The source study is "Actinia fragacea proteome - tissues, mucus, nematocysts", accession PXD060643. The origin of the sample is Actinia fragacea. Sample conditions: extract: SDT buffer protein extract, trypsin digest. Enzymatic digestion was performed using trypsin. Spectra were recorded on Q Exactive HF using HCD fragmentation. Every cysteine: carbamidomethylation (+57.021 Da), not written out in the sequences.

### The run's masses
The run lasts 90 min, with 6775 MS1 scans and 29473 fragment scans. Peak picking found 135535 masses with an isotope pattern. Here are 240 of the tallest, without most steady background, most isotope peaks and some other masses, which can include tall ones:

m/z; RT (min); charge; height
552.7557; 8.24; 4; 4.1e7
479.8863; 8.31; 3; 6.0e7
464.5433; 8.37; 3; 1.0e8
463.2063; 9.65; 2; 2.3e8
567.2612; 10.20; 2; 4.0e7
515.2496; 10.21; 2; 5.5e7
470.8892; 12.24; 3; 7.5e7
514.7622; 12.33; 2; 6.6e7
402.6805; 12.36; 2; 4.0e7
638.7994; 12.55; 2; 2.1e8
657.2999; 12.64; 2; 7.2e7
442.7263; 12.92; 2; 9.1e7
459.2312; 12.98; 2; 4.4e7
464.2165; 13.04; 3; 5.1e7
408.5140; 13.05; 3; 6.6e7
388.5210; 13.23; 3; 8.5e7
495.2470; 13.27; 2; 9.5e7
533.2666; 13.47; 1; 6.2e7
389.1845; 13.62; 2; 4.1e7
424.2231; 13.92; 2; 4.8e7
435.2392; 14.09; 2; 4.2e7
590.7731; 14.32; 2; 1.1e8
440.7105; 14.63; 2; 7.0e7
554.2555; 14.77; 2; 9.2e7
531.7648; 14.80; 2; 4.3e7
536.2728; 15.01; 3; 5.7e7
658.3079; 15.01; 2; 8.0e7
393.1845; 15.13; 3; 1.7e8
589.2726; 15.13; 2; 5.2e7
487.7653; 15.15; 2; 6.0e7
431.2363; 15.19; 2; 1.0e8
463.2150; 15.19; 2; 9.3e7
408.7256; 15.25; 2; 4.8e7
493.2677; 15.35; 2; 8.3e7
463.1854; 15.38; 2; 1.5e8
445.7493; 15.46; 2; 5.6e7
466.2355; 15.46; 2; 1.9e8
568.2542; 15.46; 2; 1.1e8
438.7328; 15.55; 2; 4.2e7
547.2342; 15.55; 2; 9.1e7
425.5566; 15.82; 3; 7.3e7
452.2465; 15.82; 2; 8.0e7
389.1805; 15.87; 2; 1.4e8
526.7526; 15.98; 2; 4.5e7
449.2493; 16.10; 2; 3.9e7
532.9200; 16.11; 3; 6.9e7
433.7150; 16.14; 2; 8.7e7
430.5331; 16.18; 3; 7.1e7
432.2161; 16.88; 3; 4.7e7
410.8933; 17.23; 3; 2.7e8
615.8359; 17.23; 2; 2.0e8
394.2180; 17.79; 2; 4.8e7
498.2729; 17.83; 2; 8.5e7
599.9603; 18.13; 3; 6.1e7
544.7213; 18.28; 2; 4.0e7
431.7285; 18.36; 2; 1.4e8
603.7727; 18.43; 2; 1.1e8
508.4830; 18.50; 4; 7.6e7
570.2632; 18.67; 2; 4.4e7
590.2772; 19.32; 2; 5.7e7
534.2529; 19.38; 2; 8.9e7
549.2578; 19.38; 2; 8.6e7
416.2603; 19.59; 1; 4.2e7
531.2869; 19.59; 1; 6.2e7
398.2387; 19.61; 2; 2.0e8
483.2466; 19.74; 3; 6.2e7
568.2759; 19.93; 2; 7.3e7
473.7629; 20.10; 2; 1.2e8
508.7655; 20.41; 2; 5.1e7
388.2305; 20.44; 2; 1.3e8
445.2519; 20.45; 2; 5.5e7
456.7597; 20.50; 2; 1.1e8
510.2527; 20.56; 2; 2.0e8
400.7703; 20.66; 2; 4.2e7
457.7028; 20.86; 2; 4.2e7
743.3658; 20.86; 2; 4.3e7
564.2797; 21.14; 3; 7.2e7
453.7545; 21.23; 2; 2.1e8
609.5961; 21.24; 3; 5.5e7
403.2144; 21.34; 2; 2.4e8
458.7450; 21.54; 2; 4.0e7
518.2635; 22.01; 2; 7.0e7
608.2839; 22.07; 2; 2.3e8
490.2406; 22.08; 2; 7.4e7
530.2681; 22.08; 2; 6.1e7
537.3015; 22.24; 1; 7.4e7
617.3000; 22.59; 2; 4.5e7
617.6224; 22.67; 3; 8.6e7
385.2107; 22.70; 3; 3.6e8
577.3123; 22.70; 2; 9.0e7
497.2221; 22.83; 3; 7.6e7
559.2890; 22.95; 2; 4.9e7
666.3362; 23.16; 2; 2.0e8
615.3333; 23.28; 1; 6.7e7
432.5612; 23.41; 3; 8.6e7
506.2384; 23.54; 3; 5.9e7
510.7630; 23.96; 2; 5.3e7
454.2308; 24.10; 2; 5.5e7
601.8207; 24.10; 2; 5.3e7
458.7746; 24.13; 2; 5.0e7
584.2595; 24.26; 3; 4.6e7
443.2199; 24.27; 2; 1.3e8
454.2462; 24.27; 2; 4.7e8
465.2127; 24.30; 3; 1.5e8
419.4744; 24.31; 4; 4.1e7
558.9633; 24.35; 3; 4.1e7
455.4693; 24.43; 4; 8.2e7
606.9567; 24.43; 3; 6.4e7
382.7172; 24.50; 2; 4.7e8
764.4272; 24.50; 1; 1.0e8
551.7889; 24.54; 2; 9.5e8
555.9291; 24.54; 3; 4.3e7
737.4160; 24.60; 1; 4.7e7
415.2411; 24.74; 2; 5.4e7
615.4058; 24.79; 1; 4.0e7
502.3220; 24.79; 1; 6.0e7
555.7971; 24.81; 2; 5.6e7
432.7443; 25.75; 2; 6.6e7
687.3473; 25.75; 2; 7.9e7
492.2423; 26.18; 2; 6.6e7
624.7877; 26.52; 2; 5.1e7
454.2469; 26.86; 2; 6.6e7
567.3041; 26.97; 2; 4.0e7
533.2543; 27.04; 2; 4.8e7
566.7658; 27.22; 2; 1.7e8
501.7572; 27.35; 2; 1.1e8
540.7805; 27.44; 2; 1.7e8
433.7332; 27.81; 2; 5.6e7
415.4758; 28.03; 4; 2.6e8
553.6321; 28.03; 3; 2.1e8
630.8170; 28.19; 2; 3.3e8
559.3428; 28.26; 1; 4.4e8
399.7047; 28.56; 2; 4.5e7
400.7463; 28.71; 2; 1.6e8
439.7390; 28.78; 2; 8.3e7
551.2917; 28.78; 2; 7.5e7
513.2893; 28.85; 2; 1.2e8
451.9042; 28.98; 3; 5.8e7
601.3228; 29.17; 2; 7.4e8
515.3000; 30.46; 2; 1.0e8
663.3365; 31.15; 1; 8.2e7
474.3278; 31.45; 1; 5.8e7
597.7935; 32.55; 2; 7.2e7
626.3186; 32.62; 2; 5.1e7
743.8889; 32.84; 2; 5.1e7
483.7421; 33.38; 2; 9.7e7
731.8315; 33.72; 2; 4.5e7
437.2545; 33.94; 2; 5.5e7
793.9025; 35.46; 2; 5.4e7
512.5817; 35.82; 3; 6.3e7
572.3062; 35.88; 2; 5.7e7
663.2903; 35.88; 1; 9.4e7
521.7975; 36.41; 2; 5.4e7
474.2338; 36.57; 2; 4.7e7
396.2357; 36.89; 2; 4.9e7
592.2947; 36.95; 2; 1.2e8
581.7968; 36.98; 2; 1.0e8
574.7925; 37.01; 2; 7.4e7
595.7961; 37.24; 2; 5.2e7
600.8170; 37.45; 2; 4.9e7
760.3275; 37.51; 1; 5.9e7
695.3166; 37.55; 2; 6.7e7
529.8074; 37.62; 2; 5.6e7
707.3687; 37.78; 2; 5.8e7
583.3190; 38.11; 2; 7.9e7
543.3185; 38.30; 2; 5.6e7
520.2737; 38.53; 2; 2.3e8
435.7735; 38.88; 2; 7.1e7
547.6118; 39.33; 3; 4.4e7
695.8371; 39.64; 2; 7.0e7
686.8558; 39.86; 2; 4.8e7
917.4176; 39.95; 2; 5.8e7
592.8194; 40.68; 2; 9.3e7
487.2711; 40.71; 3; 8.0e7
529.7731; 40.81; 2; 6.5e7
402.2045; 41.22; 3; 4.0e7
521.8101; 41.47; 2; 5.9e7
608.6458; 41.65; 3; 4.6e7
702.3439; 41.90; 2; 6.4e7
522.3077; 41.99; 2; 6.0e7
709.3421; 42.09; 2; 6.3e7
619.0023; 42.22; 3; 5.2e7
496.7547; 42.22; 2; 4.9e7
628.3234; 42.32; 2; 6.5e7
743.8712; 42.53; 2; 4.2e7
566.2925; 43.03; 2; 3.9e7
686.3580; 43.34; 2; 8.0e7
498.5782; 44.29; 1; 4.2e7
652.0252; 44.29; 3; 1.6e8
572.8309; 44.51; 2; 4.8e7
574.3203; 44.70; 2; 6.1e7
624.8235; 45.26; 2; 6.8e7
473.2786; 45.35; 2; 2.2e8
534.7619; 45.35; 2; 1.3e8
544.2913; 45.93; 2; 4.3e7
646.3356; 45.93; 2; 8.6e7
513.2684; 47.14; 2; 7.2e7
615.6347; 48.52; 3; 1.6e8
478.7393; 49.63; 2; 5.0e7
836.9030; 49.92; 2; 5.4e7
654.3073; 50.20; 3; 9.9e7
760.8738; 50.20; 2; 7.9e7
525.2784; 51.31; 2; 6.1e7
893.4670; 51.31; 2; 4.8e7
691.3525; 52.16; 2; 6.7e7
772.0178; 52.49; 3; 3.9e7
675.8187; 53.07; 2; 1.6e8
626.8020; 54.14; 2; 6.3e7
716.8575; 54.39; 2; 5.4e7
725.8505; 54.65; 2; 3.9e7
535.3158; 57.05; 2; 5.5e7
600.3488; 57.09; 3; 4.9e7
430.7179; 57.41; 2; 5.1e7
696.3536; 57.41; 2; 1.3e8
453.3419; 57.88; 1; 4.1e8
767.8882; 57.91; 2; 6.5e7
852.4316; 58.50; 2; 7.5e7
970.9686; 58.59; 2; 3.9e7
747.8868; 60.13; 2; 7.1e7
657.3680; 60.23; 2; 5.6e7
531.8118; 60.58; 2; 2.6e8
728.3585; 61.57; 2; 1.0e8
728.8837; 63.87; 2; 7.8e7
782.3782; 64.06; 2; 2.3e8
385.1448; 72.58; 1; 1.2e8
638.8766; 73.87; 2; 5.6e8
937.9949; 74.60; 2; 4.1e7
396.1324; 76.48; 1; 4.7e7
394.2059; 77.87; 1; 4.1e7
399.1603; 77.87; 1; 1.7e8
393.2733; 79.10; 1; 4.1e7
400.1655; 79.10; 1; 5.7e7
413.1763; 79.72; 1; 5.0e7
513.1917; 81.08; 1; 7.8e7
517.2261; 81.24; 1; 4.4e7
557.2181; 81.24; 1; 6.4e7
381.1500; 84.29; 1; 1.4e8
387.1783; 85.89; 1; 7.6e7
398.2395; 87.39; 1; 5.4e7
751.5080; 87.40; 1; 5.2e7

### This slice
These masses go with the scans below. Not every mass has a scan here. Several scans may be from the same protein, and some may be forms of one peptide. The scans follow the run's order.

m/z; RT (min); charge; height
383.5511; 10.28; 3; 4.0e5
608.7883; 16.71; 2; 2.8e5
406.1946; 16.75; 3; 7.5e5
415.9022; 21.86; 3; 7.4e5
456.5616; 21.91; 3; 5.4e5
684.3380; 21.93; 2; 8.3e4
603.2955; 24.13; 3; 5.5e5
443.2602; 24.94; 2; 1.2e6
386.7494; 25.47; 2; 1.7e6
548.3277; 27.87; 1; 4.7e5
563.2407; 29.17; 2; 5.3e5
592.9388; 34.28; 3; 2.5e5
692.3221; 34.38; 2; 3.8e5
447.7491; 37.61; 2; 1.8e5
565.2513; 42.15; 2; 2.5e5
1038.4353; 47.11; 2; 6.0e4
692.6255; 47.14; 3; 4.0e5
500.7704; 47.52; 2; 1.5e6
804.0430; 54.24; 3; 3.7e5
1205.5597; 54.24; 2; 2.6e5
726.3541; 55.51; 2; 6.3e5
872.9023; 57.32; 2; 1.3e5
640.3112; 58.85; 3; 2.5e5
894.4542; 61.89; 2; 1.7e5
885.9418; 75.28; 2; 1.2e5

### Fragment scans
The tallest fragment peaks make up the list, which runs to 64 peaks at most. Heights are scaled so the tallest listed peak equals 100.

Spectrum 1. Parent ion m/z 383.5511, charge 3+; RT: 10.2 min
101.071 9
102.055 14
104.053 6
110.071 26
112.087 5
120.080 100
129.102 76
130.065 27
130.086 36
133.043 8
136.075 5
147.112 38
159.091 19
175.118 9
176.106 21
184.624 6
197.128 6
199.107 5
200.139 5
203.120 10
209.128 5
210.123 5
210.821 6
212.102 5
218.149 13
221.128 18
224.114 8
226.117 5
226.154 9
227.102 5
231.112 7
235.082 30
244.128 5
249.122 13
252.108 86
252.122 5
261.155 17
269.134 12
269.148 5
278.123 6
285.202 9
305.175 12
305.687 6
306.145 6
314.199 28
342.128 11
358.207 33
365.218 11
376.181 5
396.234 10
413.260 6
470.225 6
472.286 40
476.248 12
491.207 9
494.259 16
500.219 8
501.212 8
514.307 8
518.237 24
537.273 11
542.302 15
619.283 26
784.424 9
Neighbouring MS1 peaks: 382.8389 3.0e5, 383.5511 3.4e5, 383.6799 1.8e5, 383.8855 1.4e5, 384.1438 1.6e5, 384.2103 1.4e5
First choice: RKQEIQ[Deamidated]FAK (99%)
From: Glucosidase 2 subunit beta (LOC116287952, A0A6P8HD93, Actinia tenebrosa)
Peak annotations:
147.112 y1
218.149 y2
365.218 y3
494.259 y4
285.202 b2
413.260 b3
542.302 b4
784.424 b6
129.102 y1-H2O
130.086 y1-NH3
200.139 y2-H2O
476.248 y4-H2O
396.234 b3-NH3
514.307 a4
101.071 Q immonium
102.055 E immonium
112.087 R-NH3 immonium
120.080 F immonium

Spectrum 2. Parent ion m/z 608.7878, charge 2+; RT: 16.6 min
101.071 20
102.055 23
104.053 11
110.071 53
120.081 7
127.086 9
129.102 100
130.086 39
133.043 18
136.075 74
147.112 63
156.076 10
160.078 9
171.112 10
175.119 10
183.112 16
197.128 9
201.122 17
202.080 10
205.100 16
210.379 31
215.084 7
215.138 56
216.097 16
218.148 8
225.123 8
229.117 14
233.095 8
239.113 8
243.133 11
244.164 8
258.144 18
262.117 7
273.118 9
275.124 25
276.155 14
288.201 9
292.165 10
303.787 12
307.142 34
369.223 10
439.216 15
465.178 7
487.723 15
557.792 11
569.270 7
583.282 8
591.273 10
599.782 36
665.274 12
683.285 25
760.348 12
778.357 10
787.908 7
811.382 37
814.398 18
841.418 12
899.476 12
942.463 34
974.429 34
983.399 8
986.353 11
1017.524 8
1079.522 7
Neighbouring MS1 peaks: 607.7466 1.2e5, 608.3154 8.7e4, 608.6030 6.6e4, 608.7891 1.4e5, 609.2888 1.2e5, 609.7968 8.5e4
First choice: ELYKEDYEK (99%)
From: Glucosidase 2 subunit beta (LOC116287952, A0A6P8HD93, Actinia tenebrosa)
Peak annotations:
147.112 y1
276.155 y2
439.216 y3
683.285 y5
811.382 y6
974.429 y7
487.723 y7++
243.133 b2
778.357 b6
129.102 y1-H2O
130.086 y1-NH3
258.144 y2-H2O
665.274 y5-H2O
225.123 b2-H2O
760.348 b6-H2O
102.055 a1
215.138 a2
599.782 p-H2O++
292.165 int YK
136.075 Y immonium

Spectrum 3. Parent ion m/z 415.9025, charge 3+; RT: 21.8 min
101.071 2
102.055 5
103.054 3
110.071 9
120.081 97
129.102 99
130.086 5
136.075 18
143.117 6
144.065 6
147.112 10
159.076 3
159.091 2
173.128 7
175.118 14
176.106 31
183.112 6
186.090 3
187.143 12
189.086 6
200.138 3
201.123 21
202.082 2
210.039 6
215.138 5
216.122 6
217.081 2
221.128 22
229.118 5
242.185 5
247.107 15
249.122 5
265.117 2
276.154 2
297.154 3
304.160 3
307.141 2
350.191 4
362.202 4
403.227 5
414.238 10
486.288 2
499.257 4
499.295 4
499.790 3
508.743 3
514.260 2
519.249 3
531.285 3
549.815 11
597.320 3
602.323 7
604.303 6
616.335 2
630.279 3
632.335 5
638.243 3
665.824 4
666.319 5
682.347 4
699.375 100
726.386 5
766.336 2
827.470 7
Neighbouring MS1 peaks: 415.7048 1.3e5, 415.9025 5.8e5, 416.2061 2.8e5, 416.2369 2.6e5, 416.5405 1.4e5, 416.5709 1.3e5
First choice: FTGLKPAQVER (99%)
From: Aspartate aminotransferase, mitochondrial (LOC116288528, A0A6P8H6T5, Actinia tenebrosa)
Peak annotations:
175.118 y1
304.160 y2
403.227 y3
531.285 y4
602.323 y5
699.375 y6
350.191 y6++
827.470 y7
414.238 y7++
499.295 y9++
549.815 y10++
249.122 b2
514.260 y4-NH3
682.347 y6-NH3
221.128 a2
159.076 int TG
201.123 int VE-CO
229.118 int VE
242.185 int LK
297.154 int PAQ
101.071 Q immonium
102.055 E immonium
120.081 F immonium

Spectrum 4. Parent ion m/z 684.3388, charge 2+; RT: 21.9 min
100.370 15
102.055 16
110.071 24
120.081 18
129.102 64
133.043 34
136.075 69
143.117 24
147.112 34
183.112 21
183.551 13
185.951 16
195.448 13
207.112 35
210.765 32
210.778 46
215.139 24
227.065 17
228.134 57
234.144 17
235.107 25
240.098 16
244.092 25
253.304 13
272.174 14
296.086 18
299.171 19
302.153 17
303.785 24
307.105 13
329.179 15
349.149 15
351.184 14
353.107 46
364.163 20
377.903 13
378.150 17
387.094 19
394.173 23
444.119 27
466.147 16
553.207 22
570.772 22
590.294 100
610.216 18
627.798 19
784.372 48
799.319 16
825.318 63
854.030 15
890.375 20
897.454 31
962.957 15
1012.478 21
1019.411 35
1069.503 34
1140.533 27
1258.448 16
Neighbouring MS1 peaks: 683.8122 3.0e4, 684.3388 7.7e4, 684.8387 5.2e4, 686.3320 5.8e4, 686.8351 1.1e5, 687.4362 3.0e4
First choice: LNAGDIGHPVCSK (99%)
From: Uncharacterized protein LOC116308701 (LOC116308701, A0A6P8J5P9, Actinia tenebrosa)
Peak annotations:
147.112 y1
234.144 y2
394.173 y3
590.294 y5
784.372 y7
897.454 y8
1012.478 y9
1069.503 y10
1140.533 y11
570.772 y11++
627.798 y12++
228.134 b2
299.171 b3
129.102 y1-H2O
244.092 int AGD
110.071 H immonium
133.043 C(cam) immonium

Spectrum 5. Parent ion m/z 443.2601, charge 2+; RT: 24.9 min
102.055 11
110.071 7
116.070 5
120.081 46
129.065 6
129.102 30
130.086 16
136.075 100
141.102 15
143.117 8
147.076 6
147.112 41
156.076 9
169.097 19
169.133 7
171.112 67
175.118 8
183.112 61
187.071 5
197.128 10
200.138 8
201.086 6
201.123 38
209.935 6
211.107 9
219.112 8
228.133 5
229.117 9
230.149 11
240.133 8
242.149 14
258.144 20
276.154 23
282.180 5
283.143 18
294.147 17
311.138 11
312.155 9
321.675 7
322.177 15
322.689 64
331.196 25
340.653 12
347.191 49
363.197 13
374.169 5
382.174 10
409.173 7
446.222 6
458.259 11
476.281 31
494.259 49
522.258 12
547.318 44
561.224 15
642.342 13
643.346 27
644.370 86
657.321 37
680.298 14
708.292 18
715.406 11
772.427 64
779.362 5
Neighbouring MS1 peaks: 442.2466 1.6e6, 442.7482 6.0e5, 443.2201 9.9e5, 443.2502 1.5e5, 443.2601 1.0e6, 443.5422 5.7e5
First choice: IGAPALTSR (99%)
From: Serine hydroxymethyltransferase (LOC116294984, A0A6P8HQA2, Actinia tenebrosa)
Peak annotations:
175.118 y1
363.197 y3
476.281 y4
547.318 y5
644.370 y6
322.689 y6++
715.406 y7
772.427 y8
171.112 b2
242.149 b3
143.117 a2
240.133 int APA
282.180 int PAL

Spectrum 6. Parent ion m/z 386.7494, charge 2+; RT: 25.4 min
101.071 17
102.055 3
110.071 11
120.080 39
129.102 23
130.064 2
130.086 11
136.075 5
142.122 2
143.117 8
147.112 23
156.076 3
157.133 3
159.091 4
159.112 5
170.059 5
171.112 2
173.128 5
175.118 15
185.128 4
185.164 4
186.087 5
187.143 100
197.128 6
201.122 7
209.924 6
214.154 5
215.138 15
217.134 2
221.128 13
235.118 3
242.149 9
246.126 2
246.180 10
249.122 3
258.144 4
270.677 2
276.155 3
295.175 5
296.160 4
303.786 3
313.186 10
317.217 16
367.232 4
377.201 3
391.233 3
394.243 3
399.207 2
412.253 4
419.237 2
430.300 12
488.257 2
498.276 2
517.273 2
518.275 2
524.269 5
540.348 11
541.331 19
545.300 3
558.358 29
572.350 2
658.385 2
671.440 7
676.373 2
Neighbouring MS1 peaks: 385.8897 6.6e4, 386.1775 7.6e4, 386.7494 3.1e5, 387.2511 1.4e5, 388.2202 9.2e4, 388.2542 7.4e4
First choice: TLQIAVK (99%)
From: Uncharacterized protein LOC116308701 (LOC116308701, A0A6P8J5P9, Actinia tenebrosa)
Peak annotations:
147.112 y1
246.180 y2
317.217 y3
430.300 y4
558.358 y5
671.440 y6
215.138 b2
129.102 y1-H2O
130.086 y1-NH3
541.331 y5-NH3
197.128 b2-H2O
187.143 a2
143.117 int AV-CO
157.133 int IA-CO
171.112 int AV
185.128 int IA
214.154 int LQ-CO
242.149 int LQ
313.186 int QIA
412.253 int QIAV
101.071 Q immonium

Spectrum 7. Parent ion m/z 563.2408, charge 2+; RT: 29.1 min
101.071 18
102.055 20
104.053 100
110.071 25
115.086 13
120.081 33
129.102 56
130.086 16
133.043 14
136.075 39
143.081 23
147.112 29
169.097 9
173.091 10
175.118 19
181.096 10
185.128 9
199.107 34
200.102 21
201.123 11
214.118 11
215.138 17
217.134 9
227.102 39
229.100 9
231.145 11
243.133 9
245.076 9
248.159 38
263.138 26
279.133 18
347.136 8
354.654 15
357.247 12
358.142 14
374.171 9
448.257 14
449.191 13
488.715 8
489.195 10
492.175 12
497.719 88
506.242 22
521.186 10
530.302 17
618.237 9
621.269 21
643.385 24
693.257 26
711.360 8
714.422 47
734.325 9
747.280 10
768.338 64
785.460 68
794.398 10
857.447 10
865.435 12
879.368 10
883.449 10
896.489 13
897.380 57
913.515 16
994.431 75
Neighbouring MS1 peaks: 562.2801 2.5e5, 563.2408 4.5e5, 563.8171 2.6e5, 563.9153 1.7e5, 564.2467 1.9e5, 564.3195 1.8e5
First choice: MPEFDEETK (99%)
From: Glucosidase 2 subunit beta (LOC116287952, A0A6P8HD93, Actinia tenebrosa)
Peak annotations:
147.112 y1
248.159 y2
506.242 y4
621.269 y5
768.338 y6
897.380 y7
449.191 y7++
994.431 y8
497.719 y8++
229.100 b2
358.142 b3
129.102 y1-H2O
130.086 y1-NH3
879.368 y7-H2O
488.715 y8-H2O++
199.107 int PE-CO
227.102 int PE
245.076 int DE
374.171 int PEF
489.195 int PEFD
521.186 int EFDE
618.237 int PEFDE
747.280 int PEFDEE
102.055 E immonium
104.053 M immonium
120.081 F immonium

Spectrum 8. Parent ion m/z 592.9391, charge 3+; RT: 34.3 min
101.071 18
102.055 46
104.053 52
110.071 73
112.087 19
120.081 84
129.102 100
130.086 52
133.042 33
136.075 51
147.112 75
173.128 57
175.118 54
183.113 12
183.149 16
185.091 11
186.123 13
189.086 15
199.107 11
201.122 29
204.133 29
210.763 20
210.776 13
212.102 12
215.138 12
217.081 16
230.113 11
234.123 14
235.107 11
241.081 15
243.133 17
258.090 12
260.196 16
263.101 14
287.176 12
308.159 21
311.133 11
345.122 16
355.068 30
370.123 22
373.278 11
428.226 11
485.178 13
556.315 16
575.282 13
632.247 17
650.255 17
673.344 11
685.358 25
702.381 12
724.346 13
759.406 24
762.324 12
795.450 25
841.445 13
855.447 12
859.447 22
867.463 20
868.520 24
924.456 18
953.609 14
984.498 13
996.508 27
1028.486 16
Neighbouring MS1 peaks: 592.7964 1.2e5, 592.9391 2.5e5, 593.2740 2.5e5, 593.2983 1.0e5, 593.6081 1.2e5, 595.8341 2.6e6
First choice: CPSGTFMEQN[Deamidated]NHLIK (30%) or CPSGTFMEQNN[Deamidated]HLIK (25%) or CPSGTFMEQ[Deamidated]NNHLIK (5%)
From: Uncharacterized protein LOC116308701 (LOC116308701, A0A6P8J5P9, Actinia tenebrosa), if the peptide is right
Peak annotations (top candidate):
147.112 y1
260.196 y2
373.278 y3
867.463 y7
996.508 y8
258.090 b2
345.122 b3
650.255 b6
129.102 y1-H2O
130.086 y1-NH3
485.178 b5-H2O
632.247 b6-H2O
133.042 a1
101.071 Q immonium
102.055 E immonium
104.053 M immonium
110.071 H immonium
120.081 F immonium

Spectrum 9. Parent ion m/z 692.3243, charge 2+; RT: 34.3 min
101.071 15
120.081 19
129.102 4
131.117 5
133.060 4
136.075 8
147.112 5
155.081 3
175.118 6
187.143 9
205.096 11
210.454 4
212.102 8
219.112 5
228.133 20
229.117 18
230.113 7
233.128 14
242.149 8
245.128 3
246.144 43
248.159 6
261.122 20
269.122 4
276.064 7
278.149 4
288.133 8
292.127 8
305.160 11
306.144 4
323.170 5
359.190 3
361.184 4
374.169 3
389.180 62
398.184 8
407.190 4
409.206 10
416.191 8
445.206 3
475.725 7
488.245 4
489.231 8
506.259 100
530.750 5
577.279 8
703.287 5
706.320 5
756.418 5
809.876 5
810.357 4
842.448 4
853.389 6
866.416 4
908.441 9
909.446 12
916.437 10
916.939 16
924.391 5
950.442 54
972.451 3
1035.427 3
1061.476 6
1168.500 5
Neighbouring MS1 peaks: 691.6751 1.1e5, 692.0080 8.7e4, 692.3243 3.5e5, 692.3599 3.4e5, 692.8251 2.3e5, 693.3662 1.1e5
First choice: FGTQPFEAEETK (99%)
From: Titin-like isoform X1 (LOC116288816, A0A6P8H8G3, Actinia tenebrosa)
Peak annotations:
147.112 y1
248.159 y2
577.279 y5
706.320 y6
853.389 y7
950.442 y8
475.725 y8++
205.096 b2
306.144 b3
129.102 y1-H2O
359.190 y3-H2O
1061.476 y9-NH3
530.750 y9-H2O++
288.133 b3-H2O
416.191 b4-H2O
278.149 a3
374.169 int PFE
445.206 int PFEA
703.287 int PFEAEE
101.071 Q immonium
120.081 F immonium

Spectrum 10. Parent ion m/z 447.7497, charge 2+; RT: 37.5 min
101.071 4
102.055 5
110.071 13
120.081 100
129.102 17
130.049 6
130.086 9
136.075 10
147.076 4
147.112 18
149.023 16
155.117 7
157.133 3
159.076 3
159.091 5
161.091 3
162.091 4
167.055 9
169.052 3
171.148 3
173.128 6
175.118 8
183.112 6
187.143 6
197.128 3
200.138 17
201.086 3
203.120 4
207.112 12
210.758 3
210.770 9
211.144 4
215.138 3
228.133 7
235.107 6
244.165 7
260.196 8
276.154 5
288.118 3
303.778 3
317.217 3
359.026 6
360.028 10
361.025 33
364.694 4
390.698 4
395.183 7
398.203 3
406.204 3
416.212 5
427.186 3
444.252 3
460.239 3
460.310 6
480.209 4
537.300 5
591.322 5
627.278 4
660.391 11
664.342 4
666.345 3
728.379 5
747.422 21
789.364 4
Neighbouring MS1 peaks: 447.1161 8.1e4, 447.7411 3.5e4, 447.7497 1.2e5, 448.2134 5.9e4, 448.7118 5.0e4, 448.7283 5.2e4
First choice: unknown

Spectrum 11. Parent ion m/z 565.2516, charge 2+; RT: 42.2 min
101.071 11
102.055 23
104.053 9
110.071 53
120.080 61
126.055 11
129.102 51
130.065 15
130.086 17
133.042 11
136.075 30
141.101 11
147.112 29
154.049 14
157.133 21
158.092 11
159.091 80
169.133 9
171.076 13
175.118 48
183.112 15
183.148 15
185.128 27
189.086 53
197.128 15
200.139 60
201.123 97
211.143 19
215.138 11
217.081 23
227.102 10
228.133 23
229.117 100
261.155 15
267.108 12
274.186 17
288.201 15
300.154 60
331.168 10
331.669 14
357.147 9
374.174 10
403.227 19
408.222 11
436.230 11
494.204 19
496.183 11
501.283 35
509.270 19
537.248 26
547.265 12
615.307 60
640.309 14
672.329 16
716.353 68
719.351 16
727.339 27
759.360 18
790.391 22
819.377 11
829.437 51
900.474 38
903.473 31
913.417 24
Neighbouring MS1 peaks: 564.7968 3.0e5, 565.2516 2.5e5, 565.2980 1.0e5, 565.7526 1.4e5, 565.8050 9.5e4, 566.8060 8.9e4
First choice: SEWSMTFNK (99%)
From: F-actin-capping protein subunit alpha (LOC116307558, A0A6P8JA57, Actinia tenebrosa)
Peak annotations:
147.112 y1
261.155 y2
408.222 y3
509.270 y4
640.309 y5
727.339 y6
913.417 y7
217.081 b2
129.102 y1-H2O
130.086 y1-NH3
189.086 a2
494.204 int MTFN
102.055 E immonium
104.053 M immonium
120.080 F immonium
159.091 W immonium

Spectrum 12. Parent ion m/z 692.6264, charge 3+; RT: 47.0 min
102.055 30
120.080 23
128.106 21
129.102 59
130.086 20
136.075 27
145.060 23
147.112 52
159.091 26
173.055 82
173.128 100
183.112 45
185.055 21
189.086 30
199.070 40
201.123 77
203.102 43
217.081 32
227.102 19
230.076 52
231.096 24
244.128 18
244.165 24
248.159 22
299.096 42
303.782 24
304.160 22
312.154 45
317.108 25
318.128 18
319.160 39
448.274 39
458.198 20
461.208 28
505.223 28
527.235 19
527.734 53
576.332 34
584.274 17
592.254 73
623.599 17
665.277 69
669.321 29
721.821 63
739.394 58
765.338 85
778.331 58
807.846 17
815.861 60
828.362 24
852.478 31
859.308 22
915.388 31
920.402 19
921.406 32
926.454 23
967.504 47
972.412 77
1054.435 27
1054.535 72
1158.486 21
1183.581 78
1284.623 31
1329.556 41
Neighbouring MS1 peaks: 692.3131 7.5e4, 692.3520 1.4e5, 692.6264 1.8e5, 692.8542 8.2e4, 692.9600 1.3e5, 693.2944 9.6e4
First choice: DGGSETSLGNWGHWSGEGDK (99%)
From: Glucosidase 2 subunit beta (LOC116287952, A0A6P8HD93, Actinia tenebrosa)
Peak annotations:
147.112 y1
319.160 y3
505.223 y5
592.254 y6
778.331 y7
915.388 y8
458.198 y8++
972.412 y9
1158.486 y10
1329.556 y12
665.277 y12++
721.821 y13++
765.338 y14++
815.861 y15++
173.055 b2
230.076 b3
317.108 b4
129.102 y1-H2O
130.086 y1-NH3
244.128 y2-H2O
299.096 b4-H2O
145.060 a2
173.128 int SL-CO
183.112 int SL-H2O
189.086 int TS
199.070 int SE-H2O
201.123 int SL
203.102 int ET-CO
217.081 int SE
231.096 int ET
318.128 int SET
102.055 E immonium
159.091 W immonium

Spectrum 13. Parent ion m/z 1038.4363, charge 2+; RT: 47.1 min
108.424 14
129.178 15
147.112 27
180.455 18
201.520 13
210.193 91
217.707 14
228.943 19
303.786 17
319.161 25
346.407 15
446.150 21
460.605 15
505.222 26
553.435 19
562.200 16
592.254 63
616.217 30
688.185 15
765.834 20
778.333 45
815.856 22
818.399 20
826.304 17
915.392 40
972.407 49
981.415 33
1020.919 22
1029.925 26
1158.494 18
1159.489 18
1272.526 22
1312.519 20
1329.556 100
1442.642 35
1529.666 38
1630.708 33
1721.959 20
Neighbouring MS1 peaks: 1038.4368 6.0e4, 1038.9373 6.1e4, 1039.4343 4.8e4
Same neutral mass as scan 12, in a different charge state and at about the same time. The peaks in common include that scan's y5, y6, y7, y8, y9, y10, y12 and y15++.
First choice: DGGSETSLGNWGHWSGEGDK (99%)
From: Glucosidase 2 subunit beta (LOC116287952, A0A6P8HD93, Actinia tenebrosa)
Peak annotations:
147.112 y1
319.161 y3
505.222 y5
592.254 y6
778.333 y7
915.392 y8
972.407 y9
1158.494 y10
1272.526 y11
1329.556 y12
1442.642 y13
1529.666 y14
1630.708 y15
815.856 y15++
446.150 b5
1312.519 y12-NH3
616.217 b7-H2O
1029.925 p-NH3++
1159.489 y10 13C

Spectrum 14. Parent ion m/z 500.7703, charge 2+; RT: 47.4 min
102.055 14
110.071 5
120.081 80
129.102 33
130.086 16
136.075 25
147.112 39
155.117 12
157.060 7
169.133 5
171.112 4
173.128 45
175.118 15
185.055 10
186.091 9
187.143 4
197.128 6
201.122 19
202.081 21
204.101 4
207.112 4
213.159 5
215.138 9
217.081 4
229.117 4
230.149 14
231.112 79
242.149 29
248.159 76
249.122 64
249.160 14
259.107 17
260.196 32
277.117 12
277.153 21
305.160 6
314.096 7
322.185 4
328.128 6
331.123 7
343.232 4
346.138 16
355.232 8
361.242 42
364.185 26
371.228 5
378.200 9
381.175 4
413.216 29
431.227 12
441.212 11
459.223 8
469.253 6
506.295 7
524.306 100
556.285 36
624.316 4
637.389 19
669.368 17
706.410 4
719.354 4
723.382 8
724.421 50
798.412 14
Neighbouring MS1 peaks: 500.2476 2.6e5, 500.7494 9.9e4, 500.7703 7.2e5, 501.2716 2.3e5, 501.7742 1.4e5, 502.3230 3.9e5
First choice: EFSIYLTK (99%)
From: Aspartate aminotransferase, mitochondrial (LOC116288528, A0A6P8H6T5, Actinia tenebrosa)
Peak annotations:
147.112 y1
248.159 y2
361.242 y3
524.306 y4
637.389 y5
724.421 y6
277.117 b2
129.102 y1-H2O
130.086 y1-NH3
230.149 y2-H2O
343.232 y3-H2O
506.295 y4-H2O
706.410 y6-H2O
259.107 b2-H2O
346.138 b3-H2O
459.223 b4-H2O
102.055 a1
249.122 a2
173.128 int SI-CO
187.143 int LT-CO
197.128 int LT-H2O
201.122 int SI
215.138 int LT
249.160 int IY-CO
277.153 int IY
364.185 int SIY
378.200 int YLT
120.081 F immonium
136.075 Y immonium

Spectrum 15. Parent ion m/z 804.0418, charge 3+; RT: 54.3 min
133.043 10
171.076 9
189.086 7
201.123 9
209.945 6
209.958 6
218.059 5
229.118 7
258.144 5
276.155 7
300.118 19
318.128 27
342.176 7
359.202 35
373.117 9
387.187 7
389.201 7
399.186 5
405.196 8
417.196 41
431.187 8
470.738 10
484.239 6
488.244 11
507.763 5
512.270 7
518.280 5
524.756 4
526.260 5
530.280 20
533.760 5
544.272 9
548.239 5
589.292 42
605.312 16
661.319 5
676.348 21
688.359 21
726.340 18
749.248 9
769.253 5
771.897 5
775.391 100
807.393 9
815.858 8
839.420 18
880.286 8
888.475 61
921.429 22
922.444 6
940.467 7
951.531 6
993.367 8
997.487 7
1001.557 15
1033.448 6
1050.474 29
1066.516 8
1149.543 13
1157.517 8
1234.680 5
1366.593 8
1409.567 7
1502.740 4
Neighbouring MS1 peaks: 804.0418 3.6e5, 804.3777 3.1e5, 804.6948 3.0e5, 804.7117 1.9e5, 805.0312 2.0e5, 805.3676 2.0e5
First choice: STEVIMSCGSDNQLISVTEPSR (99%)
From: Glucosidase 2 subunit beta (LOC116287952, A0A6P8HD93, Actinia tenebrosa)
Peak annotations:
359.202 y3
488.244 y4
589.292 y5
688.359 y6
775.391 y7
888.475 y8
1001.557 y9
1502.740 y14
189.086 b2
318.128 b3
417.196 b4
530.280 b5
661.319 b6
1409.567 b13
342.176 y3-NH3
171.076 b2-H2O
300.118 b3-H2O
399.186 b4-H2O
512.270 b5-H2O
389.201 a4
201.123 int IS
218.059 int CG
229.118 int EV
133.043 C(cam) immonium

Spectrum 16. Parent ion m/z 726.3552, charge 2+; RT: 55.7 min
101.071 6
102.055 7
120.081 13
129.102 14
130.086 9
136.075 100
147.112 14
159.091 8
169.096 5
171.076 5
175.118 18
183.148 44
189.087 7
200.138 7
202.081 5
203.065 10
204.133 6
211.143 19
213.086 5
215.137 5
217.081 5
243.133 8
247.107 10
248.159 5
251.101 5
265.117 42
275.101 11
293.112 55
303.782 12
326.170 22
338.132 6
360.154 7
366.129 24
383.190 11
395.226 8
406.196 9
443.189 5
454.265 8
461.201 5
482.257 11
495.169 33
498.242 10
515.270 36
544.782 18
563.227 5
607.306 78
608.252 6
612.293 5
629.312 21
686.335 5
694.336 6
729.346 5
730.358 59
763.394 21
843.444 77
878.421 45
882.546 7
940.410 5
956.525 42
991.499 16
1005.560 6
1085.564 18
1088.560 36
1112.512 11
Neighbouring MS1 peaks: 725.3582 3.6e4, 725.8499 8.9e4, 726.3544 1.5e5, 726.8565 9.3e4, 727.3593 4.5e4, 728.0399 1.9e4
First choice: EYAPIDGVPDFTK (99%)
From: Aspartate aminotransferase, mitochondrial (LOC116288528, A0A6P8H6T5, Actinia tenebrosa)
Peak annotations:
147.112 y1
248.159 y2
395.226 y3
607.306 y5
763.394 y7
878.421 y8
991.499 y9
1088.560 y10
544.782 y10++
293.112 b2
461.201 b4
129.102 y1-H2O
130.086 y1-NH3
275.101 b2-H2O
443.189 b4-H2O
102.055 a1
265.117 a2
169.096 int AP
183.148 int PI-CO
211.143 int PI
213.086 int PD
326.170 int PID
360.154 int PDF
383.190 int PIDG
482.257 int PIDGV
120.081 F immonium
136.075 Y immonium

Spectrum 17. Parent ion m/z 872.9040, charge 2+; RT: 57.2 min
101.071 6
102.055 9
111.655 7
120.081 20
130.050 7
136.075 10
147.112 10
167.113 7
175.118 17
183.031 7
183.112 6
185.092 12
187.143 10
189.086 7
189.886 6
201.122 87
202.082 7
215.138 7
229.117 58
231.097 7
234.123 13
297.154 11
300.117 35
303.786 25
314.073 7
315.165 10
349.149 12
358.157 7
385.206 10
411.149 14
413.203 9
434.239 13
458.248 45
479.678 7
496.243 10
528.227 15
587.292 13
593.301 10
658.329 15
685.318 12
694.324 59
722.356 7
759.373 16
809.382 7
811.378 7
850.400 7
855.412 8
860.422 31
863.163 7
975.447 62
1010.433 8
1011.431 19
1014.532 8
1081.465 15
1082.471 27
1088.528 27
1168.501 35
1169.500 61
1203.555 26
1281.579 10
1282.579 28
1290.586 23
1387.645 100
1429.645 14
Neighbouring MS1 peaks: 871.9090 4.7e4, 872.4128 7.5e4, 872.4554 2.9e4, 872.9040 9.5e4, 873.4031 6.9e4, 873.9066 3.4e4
First choice: DLEPSDIDTTAEPWR (99%)
From: F-actin-capping protein subunit alpha (LOC116307558, A0A6P8JA57, Actinia tenebrosa)
Peak annotations:
175.118 y1
458.248 y3
587.292 y4
658.329 y5
759.373 y6
860.422 y7
975.447 y8
1088.528 y9
1203.555 y10
1290.586 y11
1387.645 y12
694.324 y12++
229.117 b2
358.157 b3
685.318 y12-H2O++
201.122 a2
185.092 int PS
300.117 int PSD
413.203 int PSDI
528.227 int PSDID
102.055 E immonium

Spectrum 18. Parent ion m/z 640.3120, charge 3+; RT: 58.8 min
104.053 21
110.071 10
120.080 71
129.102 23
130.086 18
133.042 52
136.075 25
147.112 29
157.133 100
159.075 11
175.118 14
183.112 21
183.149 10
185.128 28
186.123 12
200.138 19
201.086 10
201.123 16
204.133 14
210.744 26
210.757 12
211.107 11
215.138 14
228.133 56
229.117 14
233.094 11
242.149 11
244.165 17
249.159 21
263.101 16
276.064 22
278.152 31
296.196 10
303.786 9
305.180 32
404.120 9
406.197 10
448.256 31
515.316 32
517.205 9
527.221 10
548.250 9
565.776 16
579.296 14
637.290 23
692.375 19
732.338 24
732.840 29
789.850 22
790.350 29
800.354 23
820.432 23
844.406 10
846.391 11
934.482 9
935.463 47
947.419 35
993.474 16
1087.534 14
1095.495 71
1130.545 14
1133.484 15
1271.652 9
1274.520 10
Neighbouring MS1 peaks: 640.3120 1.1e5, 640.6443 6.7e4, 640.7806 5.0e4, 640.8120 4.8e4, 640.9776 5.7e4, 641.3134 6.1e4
First choice: LNIDFGEHDEFSPLTGK (99%)
From: Glucosidase 2 subunit beta (LOC116287952, A0A6P8HD93, Actinia tenebrosa)
Peak annotations:
147.112 y1
204.133 y2
305.180 y3
515.316 y5
1130.545 y10
565.776 y10++
732.338 y13++
789.850 y14++
846.391 y15++
228.133 b2
129.102 y1-H2O
130.086 y1-NH3
186.123 y2-H2O
201.123 y4-NH3++
249.159 y5-H2O++
211.107 b2-NH3
200.138 a2
110.071 H immonium
120.080 F immonium
732.840 y13++ 13C
790.350 y14++ 13C

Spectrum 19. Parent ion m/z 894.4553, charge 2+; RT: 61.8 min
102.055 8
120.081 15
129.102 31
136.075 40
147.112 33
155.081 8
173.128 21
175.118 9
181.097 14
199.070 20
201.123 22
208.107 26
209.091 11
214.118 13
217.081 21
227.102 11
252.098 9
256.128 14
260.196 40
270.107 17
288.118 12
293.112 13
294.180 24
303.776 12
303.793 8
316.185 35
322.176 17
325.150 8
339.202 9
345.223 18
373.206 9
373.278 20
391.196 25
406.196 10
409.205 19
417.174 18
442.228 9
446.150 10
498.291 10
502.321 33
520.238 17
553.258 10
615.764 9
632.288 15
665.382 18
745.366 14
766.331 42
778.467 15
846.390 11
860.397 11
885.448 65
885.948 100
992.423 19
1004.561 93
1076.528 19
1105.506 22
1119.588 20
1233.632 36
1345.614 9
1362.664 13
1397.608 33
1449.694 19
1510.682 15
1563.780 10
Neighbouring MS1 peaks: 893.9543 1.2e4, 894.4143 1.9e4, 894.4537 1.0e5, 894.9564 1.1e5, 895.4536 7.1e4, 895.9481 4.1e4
First choice: QPLSENDPELYEILK (99%)
From: Serine hydroxymethyltransferase (LOC116294984, A0A6P8HQA2, Actinia tenebrosa)
Peak annotations:
147.112 y1
260.196 y2
373.278 y3
502.321 y4
665.382 y5
778.467 y6
1004.561 y8
1119.588 y9
1233.632 y10
1362.664 y11
1449.694 y12
339.202 b3
129.102 y1-H2O
208.107 b2-H2O
209.091 b2-NH3
322.176 b3-NH3
409.205 b4-NH3
766.331 b7-H2O
992.423 b9-H2O
1105.506 b10-H2O
1397.608 b12-H2O
885.448 p-H2O++
885.948 p-NH3++
173.128 int LS-CO
199.070 int SE-H2O
201.123 int LS
217.081 int SE
227.102 int PE
293.112 int YE
406.196 int ELY
446.150 int SEND
632.288 int PELYE
102.055 E immonium
136.075 Y immonium

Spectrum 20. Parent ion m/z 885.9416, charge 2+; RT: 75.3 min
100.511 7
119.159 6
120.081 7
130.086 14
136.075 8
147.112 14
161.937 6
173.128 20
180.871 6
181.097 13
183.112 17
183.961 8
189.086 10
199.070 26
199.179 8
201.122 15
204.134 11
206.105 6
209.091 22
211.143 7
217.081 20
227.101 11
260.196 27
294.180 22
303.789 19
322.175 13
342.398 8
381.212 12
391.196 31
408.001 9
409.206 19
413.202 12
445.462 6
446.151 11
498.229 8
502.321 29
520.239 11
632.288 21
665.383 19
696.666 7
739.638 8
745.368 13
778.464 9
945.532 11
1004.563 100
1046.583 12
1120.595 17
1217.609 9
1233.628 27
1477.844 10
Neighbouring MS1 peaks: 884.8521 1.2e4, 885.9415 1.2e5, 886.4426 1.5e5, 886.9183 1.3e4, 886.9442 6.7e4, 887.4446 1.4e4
Compared with scan 19, this peptide measures about 17.03 Da lighter. Recurring here: that scan's y1, y2, y4, y5, y6, y8 and y10. Shifted by that mass: that scan's b3 to 322.175.
First choice: [Gln->pyro-Glu]-QPLSENDPELYEILK (99%)
From: Serine hydroxymethyltransferase (LOC116294984, A0A6P8HQA2, Actinia tenebrosa)
Peak annotations:
147.112 y1
260.196 y2
502.321 y4
665.383 y5
778.464 y6
1004.563 y8
1233.628 y10
209.091 b2
322.175 b3
409.206 b4
130.086 y1-NH3
391.196 b4-H2O
520.239 b5-H2O
181.097 a2
294.180 a3
381.212 a4
173.128 int LS-CO
183.112 int LS-H2O
189.086 int SE-CO
199.070 int SE-H2O
201.122 int LS
211.143 int PL
217.081 int SE
227.101 int PE
446.151 int SEND
632.288 int PELYE
745.368 int PELYEI
136.075 Y immonium

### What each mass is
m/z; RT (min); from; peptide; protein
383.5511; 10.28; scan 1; RKQEIQ[Deamidated]FAK; Glucosidase 2 subunit beta (A0A6P8HD93)
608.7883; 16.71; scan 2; ELYKEDYEK; Glucosidase 2 subunit beta (A0A6P8HD93)
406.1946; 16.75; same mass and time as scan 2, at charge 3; ELYKEDYEK; Glucosidase 2 subunit beta (A0A6P8HD93)
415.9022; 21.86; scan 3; FTGLKPAQVER; Aspartate aminotransferase, mitochondrial (A0A6P8H6T5)
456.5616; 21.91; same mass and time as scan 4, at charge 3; LNAGDIGHPVCSK; Uncharacterized protein LOC116308701 (A0A6P8J5P9)
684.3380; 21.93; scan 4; LNAGDIGHPVCSK; Uncharacterized protein LOC116308701 (A0A6P8J5P9)
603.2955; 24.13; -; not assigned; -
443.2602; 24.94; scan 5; IGAPALTSR; Serine hydroxymethyltransferase (A0A6P8HQA2)
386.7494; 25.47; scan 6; TLQIAVK; Uncharacterized protein LOC116308701 (A0A6P8J5P9)
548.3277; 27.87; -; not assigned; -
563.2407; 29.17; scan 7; MPEFDEETK; Glucosidase 2 subunit beta (A0A6P8HD93)
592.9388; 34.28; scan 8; CPSGTFMEQN[Deamidated]NHLIK (only a guess); Uncharacterized protein LOC116308701 (A0A6P8J5P9), if the peptide is right
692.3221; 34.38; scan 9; FGTQPFEAEETK; Titin-like isoform X1 (A0A6P8H8G3)
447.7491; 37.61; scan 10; not assigned; -
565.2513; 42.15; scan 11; SEWSMTFNK; F-actin-capping protein subunit alpha (A0A6P8JA57)
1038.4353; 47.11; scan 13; DGGSETSLGNWGHWSGEGDK; Glucosidase 2 subunit beta (A0A6P8HD93)
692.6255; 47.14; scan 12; DGGSETSLGNWGHWSGEGDK; Glucosidase 2 subunit beta (A0A6P8HD93)
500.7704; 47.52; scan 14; EFSIYLTK; Aspartate aminotransferase, mitochondrial (A0A6P8H6T5)
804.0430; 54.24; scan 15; STEVIMSCGSDNQLISVTEPSR; Glucosidase 2 subunit beta (A0A6P8HD93)
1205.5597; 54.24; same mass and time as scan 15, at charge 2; STEVIMSCGSDNQLISVTEPSR; Glucosidase 2 subunit beta (A0A6P8HD93)
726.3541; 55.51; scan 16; EYAPIDGVPDFTK; Aspartate aminotransferase, mitochondrial (A0A6P8H6T5)
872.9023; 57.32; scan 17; DLEPSDIDTTAEPWR; F-actin-capping protein subunit alpha (A0A6P8JA57)
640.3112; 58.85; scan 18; LNIDFGEHDEFSPLTGK; Glucosidase 2 subunit beta (A0A6P8HD93)
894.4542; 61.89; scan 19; QPLSENDPELYEILK; Serine hydroxymethyltransferase (A0A6P8HQA2)
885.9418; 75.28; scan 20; [Gln->pyro-Glu]-QPLSENDPELYEILK; Serine hydroxymethyltransferase (A0A6P8HQA2)

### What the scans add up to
- Scans 1, 2, 7, 12, 13, 15 and 18: 6 peptides of Glucosidase 2 subunit beta (LOC116287952, A0A6P8HD93, Actinia tenebrosa). These scans cover residues 129-146, 322-330, 364-380, 405-424 and 443-464 of its 490 residues.
- Scans 3, 14 and 16: 3 peptides of Aspartate aminotransferase, mitochondrial (LOC116288528, A0A6P8H6T5, Actinia tenebrosa). These scans cover residues 91-103, 234-244 and 248-255 of its 281 residues.
- Scans 4 and 6: 2 peptides of Uncharacterized protein LOC116308701 (LOC116308701, A0A6P8J5P9, Actinia tenebrosa). These scans cover residues 348-360 and 1025-1031 of its 1300 residues. Scan 8 may belong here too.
- Scans 5, 19 and 20: 2 peptides of Serine hydroxymethyltransferase (LOC116294984, A0A6P8HQA2, Actinia tenebrosa). These scans cover residues 17-31 and 395-403 of its 473 residues.
- Scans 11 and 17: 2 peptides of F-actin-capping protein subunit alpha (LOC116307558, A0A6P8JA57, Actinia tenebrosa). These scans cover residues 107-121 and 175-183 of its 289 residues.